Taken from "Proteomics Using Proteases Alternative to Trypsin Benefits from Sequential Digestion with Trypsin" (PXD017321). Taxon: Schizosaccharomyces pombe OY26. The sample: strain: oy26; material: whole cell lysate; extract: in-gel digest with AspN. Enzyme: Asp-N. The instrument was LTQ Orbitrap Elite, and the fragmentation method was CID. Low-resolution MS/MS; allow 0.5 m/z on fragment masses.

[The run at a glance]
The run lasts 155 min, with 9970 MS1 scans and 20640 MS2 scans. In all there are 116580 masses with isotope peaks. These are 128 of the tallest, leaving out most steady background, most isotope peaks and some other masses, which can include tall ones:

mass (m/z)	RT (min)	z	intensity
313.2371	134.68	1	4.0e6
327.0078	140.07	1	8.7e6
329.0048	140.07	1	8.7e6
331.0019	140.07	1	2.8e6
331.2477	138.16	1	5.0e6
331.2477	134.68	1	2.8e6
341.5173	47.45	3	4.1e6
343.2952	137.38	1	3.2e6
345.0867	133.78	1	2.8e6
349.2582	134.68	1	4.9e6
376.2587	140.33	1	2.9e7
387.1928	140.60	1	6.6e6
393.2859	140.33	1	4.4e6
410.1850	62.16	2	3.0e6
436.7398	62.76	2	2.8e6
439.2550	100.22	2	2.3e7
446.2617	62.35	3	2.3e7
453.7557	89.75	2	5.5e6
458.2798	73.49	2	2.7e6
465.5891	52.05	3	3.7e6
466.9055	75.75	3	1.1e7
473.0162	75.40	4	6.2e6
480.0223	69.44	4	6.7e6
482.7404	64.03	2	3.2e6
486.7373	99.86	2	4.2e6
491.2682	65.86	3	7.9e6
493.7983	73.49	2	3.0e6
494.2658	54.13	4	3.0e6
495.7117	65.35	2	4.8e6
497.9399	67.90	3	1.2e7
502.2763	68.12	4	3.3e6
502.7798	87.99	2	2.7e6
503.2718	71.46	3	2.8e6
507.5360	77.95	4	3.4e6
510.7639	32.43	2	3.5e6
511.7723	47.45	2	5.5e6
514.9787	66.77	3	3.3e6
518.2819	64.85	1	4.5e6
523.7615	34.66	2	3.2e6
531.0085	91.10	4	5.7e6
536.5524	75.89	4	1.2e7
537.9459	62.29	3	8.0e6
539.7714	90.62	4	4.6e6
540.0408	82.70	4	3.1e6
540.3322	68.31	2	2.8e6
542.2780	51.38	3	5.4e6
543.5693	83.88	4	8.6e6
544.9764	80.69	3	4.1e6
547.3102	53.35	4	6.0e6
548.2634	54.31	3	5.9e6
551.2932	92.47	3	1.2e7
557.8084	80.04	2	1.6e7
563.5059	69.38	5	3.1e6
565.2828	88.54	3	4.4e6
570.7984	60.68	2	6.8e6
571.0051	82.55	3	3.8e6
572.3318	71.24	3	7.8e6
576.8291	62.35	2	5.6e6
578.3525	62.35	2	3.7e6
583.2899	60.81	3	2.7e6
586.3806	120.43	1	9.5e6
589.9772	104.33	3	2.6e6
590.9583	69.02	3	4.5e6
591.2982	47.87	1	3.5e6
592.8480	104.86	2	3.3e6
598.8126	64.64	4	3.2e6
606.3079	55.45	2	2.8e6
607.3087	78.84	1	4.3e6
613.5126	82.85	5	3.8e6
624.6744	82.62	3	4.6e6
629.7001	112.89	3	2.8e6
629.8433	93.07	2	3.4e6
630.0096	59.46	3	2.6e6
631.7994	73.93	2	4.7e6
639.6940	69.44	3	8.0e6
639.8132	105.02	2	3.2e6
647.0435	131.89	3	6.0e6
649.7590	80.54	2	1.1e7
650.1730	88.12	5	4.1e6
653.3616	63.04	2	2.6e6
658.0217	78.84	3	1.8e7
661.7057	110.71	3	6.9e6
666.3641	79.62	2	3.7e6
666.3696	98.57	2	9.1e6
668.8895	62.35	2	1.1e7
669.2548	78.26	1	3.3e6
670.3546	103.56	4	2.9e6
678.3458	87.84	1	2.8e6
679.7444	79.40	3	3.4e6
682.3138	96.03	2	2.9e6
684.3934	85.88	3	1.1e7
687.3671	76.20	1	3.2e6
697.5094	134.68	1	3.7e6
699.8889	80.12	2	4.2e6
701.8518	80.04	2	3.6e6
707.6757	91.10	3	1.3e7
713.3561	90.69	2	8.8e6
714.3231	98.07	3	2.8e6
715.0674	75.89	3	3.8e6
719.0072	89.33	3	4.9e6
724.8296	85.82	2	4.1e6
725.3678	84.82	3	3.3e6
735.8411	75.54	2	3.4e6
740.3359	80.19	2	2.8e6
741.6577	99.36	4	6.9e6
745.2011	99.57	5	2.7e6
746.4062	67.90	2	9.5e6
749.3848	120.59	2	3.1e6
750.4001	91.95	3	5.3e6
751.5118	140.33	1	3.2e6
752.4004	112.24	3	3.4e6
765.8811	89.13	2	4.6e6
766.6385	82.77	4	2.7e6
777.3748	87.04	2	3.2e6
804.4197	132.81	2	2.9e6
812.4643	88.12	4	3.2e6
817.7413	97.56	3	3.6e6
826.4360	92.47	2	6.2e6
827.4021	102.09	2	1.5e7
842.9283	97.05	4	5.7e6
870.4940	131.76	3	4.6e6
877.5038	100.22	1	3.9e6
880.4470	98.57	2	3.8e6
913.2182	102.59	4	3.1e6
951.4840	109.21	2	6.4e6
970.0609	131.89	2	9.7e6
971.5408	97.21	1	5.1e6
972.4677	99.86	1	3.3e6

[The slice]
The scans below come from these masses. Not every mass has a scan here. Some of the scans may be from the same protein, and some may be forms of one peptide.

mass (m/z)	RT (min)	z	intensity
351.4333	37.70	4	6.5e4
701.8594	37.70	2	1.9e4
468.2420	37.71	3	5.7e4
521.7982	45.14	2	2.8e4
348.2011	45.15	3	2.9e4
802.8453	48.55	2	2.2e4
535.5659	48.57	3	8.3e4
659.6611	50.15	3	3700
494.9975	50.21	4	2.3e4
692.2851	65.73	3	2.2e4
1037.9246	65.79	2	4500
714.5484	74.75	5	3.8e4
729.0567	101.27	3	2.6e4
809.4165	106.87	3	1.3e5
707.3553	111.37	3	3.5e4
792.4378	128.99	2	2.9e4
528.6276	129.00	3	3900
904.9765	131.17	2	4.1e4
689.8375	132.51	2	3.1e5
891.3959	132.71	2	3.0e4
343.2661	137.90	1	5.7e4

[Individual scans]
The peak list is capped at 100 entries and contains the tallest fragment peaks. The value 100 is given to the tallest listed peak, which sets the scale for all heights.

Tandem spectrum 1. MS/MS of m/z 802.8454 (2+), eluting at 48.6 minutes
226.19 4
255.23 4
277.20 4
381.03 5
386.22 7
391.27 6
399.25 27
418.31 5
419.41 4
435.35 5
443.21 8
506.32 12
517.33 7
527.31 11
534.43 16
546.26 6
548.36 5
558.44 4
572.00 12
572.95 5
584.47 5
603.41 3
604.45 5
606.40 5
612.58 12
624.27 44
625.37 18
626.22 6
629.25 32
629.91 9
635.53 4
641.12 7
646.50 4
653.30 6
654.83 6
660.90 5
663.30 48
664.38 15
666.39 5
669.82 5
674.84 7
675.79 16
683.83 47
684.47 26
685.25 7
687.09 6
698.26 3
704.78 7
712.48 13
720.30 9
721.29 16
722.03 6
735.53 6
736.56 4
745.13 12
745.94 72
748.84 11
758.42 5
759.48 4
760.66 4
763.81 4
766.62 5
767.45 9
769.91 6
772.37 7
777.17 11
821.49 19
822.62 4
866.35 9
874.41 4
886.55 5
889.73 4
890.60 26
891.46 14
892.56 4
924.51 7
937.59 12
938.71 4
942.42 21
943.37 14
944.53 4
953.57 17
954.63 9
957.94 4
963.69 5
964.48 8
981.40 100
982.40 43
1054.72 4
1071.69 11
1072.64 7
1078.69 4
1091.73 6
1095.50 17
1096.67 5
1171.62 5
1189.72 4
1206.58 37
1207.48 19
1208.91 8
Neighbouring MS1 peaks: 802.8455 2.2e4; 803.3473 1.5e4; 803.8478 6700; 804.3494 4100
Potential peptides:
1) DRYVEGTC(cam)PKC(cam)GY (confident, 99%)
Protein: Probable methionine--tRNA ligase, cytoplasmic (rar1, Q9UUF2)
Peak identities: 255.23 [b2-17], 399.25 [y3], 435.35 [b3], 443.21 [y7^2+], 506.32 [a4], 517.33 [b4-17], 527.31 [y4], 534.43 [b4], 624.27 [y5], 625.37 [y5 iso1], 663.30 [b5], 664.38 [b5 iso1], 683.83 [b11^2+], 712.48 [b12^2+], 720.30 [b6], 821.49 [b7], 822.62 [b7 iso1], 942.42 [y8], 943.37 [y8 iso1], 964.48 [b8-17], 981.40 [b8], 982.40 [b8 iso1], 1206.58 [b10], 1207.48 [b10 iso1]

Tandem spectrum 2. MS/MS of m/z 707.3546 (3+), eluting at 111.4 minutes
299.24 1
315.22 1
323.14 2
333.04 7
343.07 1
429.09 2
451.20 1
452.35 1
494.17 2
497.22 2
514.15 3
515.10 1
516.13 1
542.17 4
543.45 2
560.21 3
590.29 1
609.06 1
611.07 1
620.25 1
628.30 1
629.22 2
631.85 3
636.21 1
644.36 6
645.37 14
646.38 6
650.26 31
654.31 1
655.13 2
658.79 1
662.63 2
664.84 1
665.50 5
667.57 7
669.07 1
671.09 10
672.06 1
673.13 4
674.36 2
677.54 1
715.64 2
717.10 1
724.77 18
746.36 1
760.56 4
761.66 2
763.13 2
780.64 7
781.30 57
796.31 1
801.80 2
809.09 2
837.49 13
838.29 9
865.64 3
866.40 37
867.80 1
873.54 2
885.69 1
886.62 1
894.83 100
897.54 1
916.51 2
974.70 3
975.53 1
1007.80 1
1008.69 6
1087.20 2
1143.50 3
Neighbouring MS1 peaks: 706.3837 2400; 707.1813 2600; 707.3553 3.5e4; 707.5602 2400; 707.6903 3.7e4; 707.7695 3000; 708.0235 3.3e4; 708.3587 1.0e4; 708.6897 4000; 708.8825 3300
Potential peptides:
1) DGC(cam)GGLLNAFELIDPKC(cam)KL (confident, 99%)
Protein: Probable methionine--tRNA ligase, cytoplasmic (rar1, Q9UUF2)
Peak identities: 333.04 [b3], 542.17 [b6-18], 560.21 [b6], 631.85 [y10^2+], 645.37 [y5], 646.38 [y5 iso1], 650.26 [y17^3+], 667.57 [y11^2+], 724.77 [y12^2+], 781.30 [y13^2+], 837.49 [y14^2+], 866.40 [y15^2+], 894.83 [y16^2+], 974.70 [y17^2+]

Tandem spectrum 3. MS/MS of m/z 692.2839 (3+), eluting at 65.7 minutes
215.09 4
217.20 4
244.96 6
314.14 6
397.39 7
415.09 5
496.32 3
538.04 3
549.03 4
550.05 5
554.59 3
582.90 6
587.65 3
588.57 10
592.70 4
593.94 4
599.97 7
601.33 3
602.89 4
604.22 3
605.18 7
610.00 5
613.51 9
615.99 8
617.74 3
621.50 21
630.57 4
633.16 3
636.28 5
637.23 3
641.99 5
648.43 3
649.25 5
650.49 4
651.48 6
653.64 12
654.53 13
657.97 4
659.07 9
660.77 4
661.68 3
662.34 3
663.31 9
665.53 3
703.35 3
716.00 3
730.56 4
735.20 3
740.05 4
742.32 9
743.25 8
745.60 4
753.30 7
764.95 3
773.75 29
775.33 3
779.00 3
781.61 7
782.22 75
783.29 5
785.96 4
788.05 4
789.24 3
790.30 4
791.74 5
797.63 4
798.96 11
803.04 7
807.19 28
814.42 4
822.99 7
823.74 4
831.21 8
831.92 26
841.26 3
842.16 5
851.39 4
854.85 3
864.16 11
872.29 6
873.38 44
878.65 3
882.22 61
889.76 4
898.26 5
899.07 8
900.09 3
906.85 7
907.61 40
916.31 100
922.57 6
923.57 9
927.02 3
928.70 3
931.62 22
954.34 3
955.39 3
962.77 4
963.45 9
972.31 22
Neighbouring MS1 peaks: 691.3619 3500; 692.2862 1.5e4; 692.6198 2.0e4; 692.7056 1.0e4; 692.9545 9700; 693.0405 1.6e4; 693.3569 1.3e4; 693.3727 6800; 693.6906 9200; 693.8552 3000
Potential peptides:
1) DESMEEEWRSKYGGNGSN (fairly confident, 90%)
Protein: Probable methionine--tRNA ligase, cytoplasmic (rar1, Q9UUF2)
Peak identities: 613.51 [y11^2+], 742.32 [y13^2+], 807.19 [y14^2+], 916.31 [y16^2+]

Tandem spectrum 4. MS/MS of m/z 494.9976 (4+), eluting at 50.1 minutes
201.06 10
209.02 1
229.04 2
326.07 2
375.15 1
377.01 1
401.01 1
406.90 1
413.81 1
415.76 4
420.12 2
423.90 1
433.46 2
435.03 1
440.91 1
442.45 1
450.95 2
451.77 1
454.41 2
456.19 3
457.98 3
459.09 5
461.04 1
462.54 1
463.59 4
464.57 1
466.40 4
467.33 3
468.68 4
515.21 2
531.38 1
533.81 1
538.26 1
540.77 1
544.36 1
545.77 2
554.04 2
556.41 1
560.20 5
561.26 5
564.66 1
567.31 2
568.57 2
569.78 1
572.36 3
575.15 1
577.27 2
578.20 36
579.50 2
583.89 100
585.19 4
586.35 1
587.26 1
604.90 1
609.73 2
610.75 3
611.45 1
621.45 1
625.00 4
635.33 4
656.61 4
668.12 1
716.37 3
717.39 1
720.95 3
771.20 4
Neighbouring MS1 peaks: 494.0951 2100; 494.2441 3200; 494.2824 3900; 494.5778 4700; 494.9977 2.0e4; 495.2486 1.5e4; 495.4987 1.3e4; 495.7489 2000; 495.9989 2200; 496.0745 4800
Potential peptides:
1) DIAHTKSVKLYC(cam)PRC(cam)E (confident, 99%)
Protein: Casein kinase II subunit beta (ckb1, P40232)
Peak identities: 201.06 [a2], 561.26 [y4], 583.89 [y14^3+], 656.61 [y10^2+]

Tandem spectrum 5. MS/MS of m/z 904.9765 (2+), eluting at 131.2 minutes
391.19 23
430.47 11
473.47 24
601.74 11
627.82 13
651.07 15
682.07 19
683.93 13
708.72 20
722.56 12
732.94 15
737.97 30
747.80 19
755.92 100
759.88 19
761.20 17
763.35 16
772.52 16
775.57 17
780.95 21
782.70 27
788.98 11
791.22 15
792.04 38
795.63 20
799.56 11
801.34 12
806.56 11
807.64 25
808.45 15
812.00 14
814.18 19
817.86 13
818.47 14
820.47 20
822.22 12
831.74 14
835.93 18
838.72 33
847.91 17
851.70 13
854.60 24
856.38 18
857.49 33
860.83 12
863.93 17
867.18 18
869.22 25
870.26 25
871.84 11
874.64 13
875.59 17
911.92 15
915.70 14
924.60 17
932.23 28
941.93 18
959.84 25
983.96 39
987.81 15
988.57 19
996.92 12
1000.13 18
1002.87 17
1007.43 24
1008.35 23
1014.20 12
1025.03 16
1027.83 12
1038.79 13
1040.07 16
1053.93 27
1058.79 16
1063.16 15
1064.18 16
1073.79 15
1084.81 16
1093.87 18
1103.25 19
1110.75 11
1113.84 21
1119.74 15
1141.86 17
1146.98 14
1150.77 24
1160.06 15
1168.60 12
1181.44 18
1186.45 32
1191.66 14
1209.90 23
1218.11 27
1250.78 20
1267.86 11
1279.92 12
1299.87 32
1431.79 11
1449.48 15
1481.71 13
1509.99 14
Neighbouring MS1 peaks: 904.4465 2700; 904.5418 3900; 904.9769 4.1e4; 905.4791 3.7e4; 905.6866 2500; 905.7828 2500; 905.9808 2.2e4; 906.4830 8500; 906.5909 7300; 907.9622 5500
Potential peptides:
1) DALPLIQYLEFDPKF (leaning, 75%)
2) PEVVEKNAWRRYVY (doubtful, 10%)
3) something unlisted (doubtful, 15%)
More than one peptide fits the precursor and some of the fragments.
Protein: Structural maintenance of chromosomes protein 3 (psm3, O42649), if the peptide is right
Peak identities for the leading candidate: 391.19 [y3], 838.72 [y14-18^2+], 1186.45 [y9], 1299.87 [y10], 1509.99 [y12]

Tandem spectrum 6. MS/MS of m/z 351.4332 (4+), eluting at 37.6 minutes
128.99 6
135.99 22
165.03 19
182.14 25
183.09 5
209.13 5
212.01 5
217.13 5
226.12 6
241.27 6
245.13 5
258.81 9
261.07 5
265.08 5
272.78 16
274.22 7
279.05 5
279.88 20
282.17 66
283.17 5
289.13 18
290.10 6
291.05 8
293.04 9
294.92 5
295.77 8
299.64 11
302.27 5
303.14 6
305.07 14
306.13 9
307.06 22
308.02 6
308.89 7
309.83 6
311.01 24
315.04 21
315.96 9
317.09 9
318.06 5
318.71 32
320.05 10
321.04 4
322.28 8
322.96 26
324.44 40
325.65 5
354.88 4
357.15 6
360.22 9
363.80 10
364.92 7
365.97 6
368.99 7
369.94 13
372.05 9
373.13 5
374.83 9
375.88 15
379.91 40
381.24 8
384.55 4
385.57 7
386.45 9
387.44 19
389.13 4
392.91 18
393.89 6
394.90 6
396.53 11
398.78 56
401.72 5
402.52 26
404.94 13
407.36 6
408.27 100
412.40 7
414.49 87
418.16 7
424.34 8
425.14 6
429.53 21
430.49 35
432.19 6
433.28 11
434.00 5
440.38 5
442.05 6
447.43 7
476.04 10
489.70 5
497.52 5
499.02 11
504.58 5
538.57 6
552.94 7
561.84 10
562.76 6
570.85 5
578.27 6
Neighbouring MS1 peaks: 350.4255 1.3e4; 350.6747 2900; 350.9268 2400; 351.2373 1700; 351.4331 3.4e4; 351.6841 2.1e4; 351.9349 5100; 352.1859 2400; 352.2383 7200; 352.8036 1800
Potential peptides:
1) DKYHALHKEVY (confident, 99%)
Protein: Probable methionine--tRNA ligase, cytoplasmic (rar1, Q9UUF2)
Peak identities: 135.99 [imm(Y)], 182.14 [y1], 272.78 [b4^2+], 408.27 [b10^3+], 430.49 [y7^2+], 433.28 [b7^2+], 499.02 [y8^2+], 561.84 [b9^2+]

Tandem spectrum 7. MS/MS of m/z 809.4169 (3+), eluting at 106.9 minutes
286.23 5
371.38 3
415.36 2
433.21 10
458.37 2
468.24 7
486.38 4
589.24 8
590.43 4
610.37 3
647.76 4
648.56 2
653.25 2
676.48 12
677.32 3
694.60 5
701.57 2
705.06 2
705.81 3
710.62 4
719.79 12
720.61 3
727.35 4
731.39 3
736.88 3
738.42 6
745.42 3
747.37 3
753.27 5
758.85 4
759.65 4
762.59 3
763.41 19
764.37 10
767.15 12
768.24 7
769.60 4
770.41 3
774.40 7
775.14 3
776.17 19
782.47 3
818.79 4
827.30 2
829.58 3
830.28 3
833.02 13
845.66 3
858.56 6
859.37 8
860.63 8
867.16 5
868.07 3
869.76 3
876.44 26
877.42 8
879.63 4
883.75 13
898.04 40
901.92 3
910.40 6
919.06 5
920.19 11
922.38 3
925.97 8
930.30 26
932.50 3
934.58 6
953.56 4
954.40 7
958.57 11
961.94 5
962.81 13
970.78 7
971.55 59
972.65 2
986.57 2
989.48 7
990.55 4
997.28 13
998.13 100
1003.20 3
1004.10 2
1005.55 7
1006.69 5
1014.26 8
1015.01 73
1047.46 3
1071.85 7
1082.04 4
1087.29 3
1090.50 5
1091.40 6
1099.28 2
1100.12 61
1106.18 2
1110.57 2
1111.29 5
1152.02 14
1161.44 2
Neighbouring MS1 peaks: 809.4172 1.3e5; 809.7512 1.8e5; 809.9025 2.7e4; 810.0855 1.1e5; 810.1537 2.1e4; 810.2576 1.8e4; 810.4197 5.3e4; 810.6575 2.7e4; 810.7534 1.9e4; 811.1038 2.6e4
Potential peptides:
1) DIGLSPSVWRYYLLSSRPETS (confident, 99%)
Protein: Probable methionine--tRNA ligase, cytoplasmic (rar1, Q9UUF2)
Peak identities: 286.23 [b3], 433.21 [y4], 486.38 [b5], 589.24 [y5], 676.48 [y6], 677.32 [y6 iso1], 719.79 [b12^2+], 763.41 [y7], 764.37 [y7 iso1], 767.15 [b13-18^2+], 776.17 [b13^2+], 859.37 [y8-17], 876.44 [y8], 877.42 [y8 iso1], 989.48 [y9], 990.55 [y9 iso1], 1015.01 [y17^2+]

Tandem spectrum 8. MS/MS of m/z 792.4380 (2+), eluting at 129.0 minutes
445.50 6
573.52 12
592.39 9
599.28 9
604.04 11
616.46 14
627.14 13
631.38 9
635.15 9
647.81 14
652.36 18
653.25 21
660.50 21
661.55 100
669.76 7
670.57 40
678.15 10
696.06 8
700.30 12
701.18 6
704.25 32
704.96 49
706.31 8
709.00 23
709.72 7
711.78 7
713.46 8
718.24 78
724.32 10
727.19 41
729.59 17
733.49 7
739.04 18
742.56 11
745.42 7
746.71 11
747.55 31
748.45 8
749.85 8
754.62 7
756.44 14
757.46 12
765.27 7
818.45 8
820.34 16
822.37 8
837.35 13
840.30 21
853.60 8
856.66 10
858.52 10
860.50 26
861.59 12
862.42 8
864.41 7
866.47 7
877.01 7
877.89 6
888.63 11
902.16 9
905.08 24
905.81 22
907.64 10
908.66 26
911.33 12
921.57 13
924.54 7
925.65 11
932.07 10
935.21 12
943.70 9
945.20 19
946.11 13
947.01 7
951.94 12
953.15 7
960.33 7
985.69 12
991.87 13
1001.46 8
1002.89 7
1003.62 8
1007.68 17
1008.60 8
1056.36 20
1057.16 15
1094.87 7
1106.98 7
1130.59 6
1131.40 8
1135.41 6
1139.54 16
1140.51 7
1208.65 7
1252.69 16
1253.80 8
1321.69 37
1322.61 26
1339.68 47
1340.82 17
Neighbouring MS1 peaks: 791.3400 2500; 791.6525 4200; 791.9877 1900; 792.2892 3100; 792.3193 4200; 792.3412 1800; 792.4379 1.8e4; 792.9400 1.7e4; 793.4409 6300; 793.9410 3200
Potential peptides:
1) DLFNSFISSKLSIL (confident, 99%)
Protein: Probable methionine--tRNA ligase, cytoplasmic (rar1, Q9UUF2)
Peak identities: 445.50 [y4], 573.52 [y5], 660.50 [y6], 670.57 [b12^2+], 706.31 [b6-18], 724.32 [b6], 727.19 [b13^2+], 747.55 [y7], 748.45 [y7 iso1], 860.50 [y8], 861.59 [y8 iso1], 924.54 [b8], 1007.68 [y9], 1008.60 [y9 iso1], 1139.54 [b10], 1140.51 [b10 iso1], 1208.65 [y11], 1252.69 [b11], 1253.80 [b11 iso1], 1321.69 [b12-18], 1322.61 [b12-18 iso1], 1339.68 [b12], 1340.82 [b12 iso1]

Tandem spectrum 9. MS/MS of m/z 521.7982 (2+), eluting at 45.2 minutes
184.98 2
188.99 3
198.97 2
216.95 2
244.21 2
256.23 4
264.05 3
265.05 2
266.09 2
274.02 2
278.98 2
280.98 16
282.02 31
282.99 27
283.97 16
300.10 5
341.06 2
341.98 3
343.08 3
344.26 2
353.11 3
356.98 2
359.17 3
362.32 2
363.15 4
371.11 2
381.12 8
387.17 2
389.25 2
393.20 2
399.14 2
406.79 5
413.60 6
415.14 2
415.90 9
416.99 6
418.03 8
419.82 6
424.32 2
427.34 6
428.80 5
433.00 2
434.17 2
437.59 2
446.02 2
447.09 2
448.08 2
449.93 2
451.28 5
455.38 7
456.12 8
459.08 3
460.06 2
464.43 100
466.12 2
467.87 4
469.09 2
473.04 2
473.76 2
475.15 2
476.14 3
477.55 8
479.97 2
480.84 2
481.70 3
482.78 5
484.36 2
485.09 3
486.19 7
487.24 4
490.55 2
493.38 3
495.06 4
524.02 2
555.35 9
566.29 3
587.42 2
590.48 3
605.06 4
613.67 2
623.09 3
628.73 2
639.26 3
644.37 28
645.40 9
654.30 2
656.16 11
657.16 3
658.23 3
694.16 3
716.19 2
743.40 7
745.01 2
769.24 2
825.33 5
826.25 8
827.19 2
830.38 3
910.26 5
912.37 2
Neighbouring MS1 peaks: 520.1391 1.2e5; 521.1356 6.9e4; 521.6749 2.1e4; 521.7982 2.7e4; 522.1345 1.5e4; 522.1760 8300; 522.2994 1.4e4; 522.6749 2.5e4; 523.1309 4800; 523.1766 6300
Potential peptides:
1) DPSVGAGKLKA (confident, 99%)
Protein: Probable methionine--tRNA ligase, cytoplasmic (rar1, Q9UUF2)
Peak identities: 282.02 [b3-18], 300.10 [b3], 371.11 [a4], 381.12 [b4-18], 399.14 [b4], 415.90 [y9^2+], 456.12 [b5], 464.43 [y10^2+], 477.55 [b10^2+], 566.29 [b7-18], 587.42 [y6], 644.37 [y7], 645.40 [y7 iso1], 743.40 [y8], 825.33 [b9], 830.38 [y9]

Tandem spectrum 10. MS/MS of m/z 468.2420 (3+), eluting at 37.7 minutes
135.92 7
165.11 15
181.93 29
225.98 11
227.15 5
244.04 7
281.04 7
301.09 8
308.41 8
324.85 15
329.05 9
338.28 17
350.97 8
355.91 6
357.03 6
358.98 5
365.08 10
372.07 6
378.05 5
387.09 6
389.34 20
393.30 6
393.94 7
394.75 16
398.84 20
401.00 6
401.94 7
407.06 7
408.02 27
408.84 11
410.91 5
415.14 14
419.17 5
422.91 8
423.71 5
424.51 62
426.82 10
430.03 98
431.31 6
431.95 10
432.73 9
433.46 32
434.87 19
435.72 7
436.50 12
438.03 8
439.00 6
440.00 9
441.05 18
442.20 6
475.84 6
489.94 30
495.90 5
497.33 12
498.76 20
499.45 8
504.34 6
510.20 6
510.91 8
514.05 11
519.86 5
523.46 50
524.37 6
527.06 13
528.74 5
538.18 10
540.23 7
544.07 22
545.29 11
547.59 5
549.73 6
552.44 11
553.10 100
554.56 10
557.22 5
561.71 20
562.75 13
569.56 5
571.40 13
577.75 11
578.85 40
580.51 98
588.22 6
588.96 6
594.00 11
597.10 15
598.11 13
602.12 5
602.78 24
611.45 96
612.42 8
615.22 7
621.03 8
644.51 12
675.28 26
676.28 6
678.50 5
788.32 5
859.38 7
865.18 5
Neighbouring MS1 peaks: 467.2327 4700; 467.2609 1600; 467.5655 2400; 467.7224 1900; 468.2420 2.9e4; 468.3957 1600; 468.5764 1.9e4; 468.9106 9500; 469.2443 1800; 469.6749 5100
The same neutral mass as scan 6, at another charge and at about the same time. The peaks in common include scan 6's b7^2+, b9^2+, y1 and y8^2+.
Potential peptides:
1) DKYHALHKEVY (confident, 99%)
Protein: Probable methionine--tRNA ligase, cytoplasmic (rar1, Q9UUF2)
Peak identities: 135.92 [imm(Y)], 181.93 [y1], 225.98 [b2-18 or y5^3+], 244.04 [b2], 281.04 [y2], 308.41 [b5^2+], 338.28 [y5^2+], 394.75 [y6^2+], 407.06 [b3], 430.03 [y7^2+ or y10^3+], 433.46 [b7^2+], 497.33 [b8^2+], 498.76 [y8^2+], 538.18 [y4], 544.07 [b4], 561.71 [b9^2+], 580.51 [y9^2+], 611.45 [b10^2+], 615.22 [b5], 644.51 [y10^2+], 675.28 [y5], 676.28 [y5 iso1], 788.32 [y6], 859.38 [y7], 865.18 [b7]

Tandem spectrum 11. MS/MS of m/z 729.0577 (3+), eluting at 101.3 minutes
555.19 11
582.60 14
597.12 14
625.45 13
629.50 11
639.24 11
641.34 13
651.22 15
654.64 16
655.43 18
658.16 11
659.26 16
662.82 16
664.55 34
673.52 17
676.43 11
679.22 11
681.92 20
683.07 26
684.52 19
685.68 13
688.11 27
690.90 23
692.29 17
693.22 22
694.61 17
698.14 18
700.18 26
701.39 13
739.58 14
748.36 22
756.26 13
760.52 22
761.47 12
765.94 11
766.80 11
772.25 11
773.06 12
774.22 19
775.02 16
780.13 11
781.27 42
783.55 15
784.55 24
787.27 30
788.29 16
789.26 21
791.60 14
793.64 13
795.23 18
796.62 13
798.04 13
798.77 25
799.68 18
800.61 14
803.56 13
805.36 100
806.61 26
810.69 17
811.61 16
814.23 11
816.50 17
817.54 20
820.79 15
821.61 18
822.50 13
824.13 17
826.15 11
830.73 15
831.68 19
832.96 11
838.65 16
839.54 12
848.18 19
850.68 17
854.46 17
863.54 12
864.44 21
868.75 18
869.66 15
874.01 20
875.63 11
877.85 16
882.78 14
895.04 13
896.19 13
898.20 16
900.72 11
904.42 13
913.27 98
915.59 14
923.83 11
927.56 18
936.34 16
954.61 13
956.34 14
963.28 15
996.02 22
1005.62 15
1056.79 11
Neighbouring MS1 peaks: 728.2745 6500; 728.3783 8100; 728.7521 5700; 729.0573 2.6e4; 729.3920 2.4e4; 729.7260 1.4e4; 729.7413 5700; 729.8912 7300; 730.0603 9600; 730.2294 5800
Potential peptides:
1) MKYLAAYLLLTVGGKDSPSAS (confident, 99%)
Protein: Large ribosomal subunit protein P2A (rpp201, P08094)
Peak identities: 748.36 [y8], 805.36 [y9], 904.42 [y10], 913.27 [b17^2+]

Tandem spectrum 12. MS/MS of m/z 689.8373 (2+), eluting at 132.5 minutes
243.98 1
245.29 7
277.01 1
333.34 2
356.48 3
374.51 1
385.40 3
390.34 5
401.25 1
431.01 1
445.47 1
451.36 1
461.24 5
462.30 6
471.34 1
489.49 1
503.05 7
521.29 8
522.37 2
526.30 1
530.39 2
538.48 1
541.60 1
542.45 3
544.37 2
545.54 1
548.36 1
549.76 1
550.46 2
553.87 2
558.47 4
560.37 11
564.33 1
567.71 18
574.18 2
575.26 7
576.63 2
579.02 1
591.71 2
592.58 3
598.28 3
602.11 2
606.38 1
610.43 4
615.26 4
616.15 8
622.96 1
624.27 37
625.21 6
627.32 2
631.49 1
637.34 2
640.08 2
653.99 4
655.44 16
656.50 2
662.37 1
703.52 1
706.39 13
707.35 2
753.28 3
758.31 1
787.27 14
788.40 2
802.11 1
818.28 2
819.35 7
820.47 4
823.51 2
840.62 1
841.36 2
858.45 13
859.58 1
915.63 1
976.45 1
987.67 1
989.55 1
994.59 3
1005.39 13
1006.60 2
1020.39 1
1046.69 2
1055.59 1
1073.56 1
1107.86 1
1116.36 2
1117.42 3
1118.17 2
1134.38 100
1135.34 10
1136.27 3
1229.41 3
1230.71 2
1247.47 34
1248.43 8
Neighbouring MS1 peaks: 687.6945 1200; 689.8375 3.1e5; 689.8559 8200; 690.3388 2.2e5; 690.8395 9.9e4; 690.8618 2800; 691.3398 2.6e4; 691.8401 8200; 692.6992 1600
Potential peptides:
1) DGC(cam)GGLLNAFELI (confident, 99%)
Protein: Probable methionine--tRNA ligase, cytoplasmic (rar1, Q9UUF2)
Peak identities: 245.29 [y2], 521.29 [y4], 522.37 [y4 iso1], 560.37 [b6], 574.18 [y5-18], 655.44 [b7-18], 656.50 [b7-18 iso1], 706.39 [y6], 707.35 [y6 iso1], 787.27 [b8], 788.40 [b8 iso1], 819.35 [y7], 820.47 [y7 iso1], 841.36 [b9-17], 858.45 [b9], 859.58 [b9 iso1], 1005.39 [b10], 1046.69 [y10], 1117.42 [b11-17], 1134.38 [b11], 1135.34 [b11 iso1], 1229.41 [b12-18], 1247.47 [b12], 1248.43 [b12 iso1]

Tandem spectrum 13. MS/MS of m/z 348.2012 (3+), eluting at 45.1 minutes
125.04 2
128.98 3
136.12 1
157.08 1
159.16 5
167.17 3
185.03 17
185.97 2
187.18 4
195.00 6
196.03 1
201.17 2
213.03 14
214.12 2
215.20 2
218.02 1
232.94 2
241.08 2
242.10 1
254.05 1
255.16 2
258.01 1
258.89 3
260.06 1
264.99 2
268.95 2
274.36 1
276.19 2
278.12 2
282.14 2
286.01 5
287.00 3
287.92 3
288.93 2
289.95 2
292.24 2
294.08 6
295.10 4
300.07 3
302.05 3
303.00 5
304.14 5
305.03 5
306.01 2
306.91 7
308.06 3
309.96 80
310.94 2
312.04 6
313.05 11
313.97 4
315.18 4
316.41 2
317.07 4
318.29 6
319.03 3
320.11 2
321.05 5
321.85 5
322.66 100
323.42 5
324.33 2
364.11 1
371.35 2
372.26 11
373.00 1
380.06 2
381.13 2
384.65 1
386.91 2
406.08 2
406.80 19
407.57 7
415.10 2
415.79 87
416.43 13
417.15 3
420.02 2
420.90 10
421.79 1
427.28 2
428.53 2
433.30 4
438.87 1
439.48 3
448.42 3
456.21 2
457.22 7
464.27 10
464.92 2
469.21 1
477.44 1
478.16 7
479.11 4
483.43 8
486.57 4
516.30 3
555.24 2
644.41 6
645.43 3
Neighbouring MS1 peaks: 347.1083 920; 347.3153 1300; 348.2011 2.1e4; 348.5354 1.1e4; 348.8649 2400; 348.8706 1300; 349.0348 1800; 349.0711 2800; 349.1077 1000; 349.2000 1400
The same neutral mass as scan 9, at another charge and at about the same time. Recurring here: scan 9's b3, b5, y7, y9^2+ and y10^2+.
Potential peptides:
1) DPSVGAGKLKA (confident, 99%)
Protein: Probable methionine--tRNA ligase, cytoplasmic (rar1, Q9UUF2)
Peak identities: 185.03 [a2], 213.03 [b2], 300.07 [b3], 309.96 [y10^3+], 322.66 [y7^2+], 372.26 [y8^2+], 406.80 [y9-18^2+], 415.79 [y9^2+], 456.21 [b5], 464.27 [y10^2+], 516.30 [y5], 644.41 [y7], 645.43 [y7 iso1]

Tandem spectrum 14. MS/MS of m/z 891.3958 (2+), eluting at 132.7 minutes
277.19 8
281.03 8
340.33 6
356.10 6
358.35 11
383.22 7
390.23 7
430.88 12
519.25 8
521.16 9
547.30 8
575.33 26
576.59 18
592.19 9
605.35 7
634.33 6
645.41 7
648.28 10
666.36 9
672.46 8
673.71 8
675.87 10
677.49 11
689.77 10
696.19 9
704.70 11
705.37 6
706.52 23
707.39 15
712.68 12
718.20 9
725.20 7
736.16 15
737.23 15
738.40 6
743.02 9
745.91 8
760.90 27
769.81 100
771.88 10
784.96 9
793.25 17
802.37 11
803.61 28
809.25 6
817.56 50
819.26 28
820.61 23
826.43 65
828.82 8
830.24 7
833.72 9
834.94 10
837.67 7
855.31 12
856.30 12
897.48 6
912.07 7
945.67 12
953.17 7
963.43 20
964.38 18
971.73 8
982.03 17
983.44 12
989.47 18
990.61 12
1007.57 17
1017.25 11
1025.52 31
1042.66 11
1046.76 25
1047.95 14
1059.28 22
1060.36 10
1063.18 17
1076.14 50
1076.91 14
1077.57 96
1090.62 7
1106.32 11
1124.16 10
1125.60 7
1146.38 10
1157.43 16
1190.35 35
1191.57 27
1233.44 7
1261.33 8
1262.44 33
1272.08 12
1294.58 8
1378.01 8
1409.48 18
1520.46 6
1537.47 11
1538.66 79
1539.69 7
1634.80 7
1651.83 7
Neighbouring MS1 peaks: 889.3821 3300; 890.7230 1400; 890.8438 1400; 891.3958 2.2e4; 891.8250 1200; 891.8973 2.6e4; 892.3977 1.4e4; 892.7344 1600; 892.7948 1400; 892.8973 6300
Compared with scan 12, this peptide measures about 403.12 Da heavier. The peaks in common include that scan's y4, y6, y7 and y10. Moved by the same mass: scan 12's b6 to 963.43 (b9 here), b8 to 1190.35 (b11 here), b9 to 1261.33 (b12 here), b11 to 1537.47 (b14 here).
Potential peptides:
1) DQC(cam)DGC(cam)GGLLNAFELI (confident, 99%)
Protein: Probable methionine--tRNA ligase, cytoplasmic (rar1, Q9UUF2)
Peak identities: 356.10 [y3-18], 519.25 [b4], 521.16 [y4], 592.19 [y5], 706.52 [y6], 718.20 [b6-18], 736.16 [b6], 793.25 [b7], 802.37 [y7-17], 819.26 [y7], 963.43 [b9], 989.47 [y9], 990.61 [y9 iso1], 1046.76 [y10], 1047.95 [y10 iso1], 1059.28 [b10-17], 1060.36 [b10-17 iso1], 1076.14 [b10], 1190.35 [b11], 1233.44 [a12], 1261.33 [b12], 1537.47 [b14], 1538.66 [y14], 1539.69 [y14 iso1]

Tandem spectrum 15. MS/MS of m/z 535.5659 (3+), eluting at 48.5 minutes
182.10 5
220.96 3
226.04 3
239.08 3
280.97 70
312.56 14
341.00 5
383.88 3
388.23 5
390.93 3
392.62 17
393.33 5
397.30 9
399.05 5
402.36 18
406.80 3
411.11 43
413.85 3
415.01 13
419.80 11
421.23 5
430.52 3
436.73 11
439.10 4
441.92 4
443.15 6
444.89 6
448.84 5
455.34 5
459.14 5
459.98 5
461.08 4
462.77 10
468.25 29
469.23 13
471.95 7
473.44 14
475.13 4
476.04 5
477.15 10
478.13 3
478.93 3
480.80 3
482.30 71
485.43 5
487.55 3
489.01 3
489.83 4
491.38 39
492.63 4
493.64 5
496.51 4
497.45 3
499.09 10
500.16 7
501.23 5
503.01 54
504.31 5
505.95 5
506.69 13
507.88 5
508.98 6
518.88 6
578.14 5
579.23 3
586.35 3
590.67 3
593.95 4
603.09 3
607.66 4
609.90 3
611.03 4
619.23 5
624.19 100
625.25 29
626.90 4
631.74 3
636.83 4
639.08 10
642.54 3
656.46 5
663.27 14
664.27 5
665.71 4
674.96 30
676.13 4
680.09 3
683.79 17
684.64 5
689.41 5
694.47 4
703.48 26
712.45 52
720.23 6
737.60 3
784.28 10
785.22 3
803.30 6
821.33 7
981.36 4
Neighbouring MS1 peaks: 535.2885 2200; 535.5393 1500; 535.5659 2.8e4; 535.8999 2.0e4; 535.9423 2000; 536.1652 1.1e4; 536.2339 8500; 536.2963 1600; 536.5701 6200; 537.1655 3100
The same neutral mass as scan 1, in a different charge state and at about the same time. Shared peaks include that scan's b5, b7, b8, b11^2+, b12^2+, y3 and y5.
Potential peptides:
1) DRYVEGTC(cam)PKC(cam)GY (confident, 99%)
Protein: Probable methionine--tRNA ligase, cytoplasmic (rar1, Q9UUF2)
Peak identities: 182.10 [y1], 239.08 [y2], 312.56 [y5^2+], 392.62 [y6^2+], 399.05 [y3], 402.36 [b7-18^2+], 411.11 [b7^2+], 462.77 [y8-18^2+], 482.30 [b8-18^2+], 491.38 [b8^2+], 624.19 [y5], 625.25 [y5 iso1], 663.27 [b5], 664.27 [b5 iso1], 674.96 [b11-18^2+], 683.79 [b11^2+], 703.48 [b12-18^2+], 712.45 [b12^2+], 784.28 [y6], 785.22 [y6 iso1], 821.33 [b7], 981.36 [b8]

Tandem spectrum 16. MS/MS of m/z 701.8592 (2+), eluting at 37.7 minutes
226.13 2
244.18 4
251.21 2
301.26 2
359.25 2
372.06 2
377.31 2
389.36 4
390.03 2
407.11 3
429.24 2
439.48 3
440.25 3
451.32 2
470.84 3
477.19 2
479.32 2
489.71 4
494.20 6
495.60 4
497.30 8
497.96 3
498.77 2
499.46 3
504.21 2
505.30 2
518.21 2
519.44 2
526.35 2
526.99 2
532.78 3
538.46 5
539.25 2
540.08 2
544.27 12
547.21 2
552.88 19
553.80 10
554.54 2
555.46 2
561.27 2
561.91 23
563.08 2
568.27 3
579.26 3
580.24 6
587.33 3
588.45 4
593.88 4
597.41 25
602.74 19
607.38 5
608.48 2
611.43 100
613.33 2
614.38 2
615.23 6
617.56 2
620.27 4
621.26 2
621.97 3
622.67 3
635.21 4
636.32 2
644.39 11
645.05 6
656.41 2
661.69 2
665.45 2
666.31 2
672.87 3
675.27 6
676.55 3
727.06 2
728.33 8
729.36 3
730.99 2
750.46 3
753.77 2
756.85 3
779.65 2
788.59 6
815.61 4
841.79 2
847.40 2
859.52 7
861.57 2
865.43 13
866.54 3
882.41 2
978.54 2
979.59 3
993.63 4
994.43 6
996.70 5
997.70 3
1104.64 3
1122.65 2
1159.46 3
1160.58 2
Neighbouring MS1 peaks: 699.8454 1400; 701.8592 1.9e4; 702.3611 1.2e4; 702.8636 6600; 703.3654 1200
The same neutral mass as scan 10, at another charge and at about the same time. The peaks in common include that scan's b8^2+, b9^2+, b10^2+, y4, y5, y6, y7 and y10^2+.
Potential peptides:
1) DKYHALHKEVY (confident, 99%)
Protein: Probable methionine--tRNA ligase, cytoplasmic (rar1, Q9UUF2)
Peak identities: 244.18 [b2], 407.11 [b3], 497.30 [b8^2+], 538.46 [y4], 544.27 [b4], 552.88 [b9-18^2+], 561.91 [b9^2+], 597.41 [b5-18], 611.43 [b10^2+], 615.23 [b5], 644.39 [y10^2+], 675.27 [y5], 728.33 [b6], 729.36 [b6 iso1], 788.59 [y6], 847.40 [b7-18], 859.52 [y7], 865.43 [b7], 866.54 [b7 iso1], 979.59 [y8-17], 993.63 [b8], 1104.64 [b9-18], 1122.65 [b9], 1159.46 [y9], 1160.58 [y9 iso1]

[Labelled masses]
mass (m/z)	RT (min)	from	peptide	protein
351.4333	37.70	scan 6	DKYHALHKEVY	rar1
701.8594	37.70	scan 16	DKYHALHKEVY	rar1
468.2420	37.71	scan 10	DKYHALHKEVY	rar1
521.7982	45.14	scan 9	DPSVGAGKLKA	rar1
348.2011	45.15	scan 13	DPSVGAGKLKA	rar1
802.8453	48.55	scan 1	DRYVEGTC(cam)PKC(cam)GY	rar1
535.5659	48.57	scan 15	DRYVEGTC(cam)PKC(cam)GY	rar1
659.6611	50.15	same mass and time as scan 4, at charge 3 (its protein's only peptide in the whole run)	DIAHTKSVKLYC(cam)PRC(cam)E	ckb1 (rests on one peptide)
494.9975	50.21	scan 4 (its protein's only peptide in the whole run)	DIAHTKSVKLYC(cam)PRC(cam)E	ckb1 (rests on one peptide)
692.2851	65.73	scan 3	DESMEEEWRSKYGGNGSN	rar1
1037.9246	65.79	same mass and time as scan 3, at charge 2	DESMEEEWRSKYGGNGSN	rar1
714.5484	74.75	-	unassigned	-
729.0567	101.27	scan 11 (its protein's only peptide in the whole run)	MKYLAAYLLLTVGGKDSPSAS	rpp201 (rests on one peptide)
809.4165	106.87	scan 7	DIGLSPSVWRYYLLSSRPETS	rar1
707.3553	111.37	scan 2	DGC(cam)GGLLNAFELIDPKC(cam)KL	rar1
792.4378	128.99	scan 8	DLFNSFISSKLSIL	rar1
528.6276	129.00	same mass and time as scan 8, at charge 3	DLFNSFISSKLSIL	rar1
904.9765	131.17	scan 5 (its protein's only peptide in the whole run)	DALPLIQYLEFDPKF (uncertain)	psm3, if the peptide is right (rests on one peptide)
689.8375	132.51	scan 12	DGC(cam)GGLLNAFELI	rar1
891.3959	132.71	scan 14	DQC(cam)DGC(cam)GGLLNAFELI	rar1
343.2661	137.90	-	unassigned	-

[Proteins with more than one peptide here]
- Scans 1, 2, 3, 6, 7, 8, 9, 10, 12, 13, 14, 15 and 16: 9 peptides of Probable methionine--tRNA ligase, cytoplasmic (rar1, Q9UUF2). These scans cover residues 75-88, 292-302, 356-368, 374-395, 567-587, 633-643 and 765-782 of its 782 residues.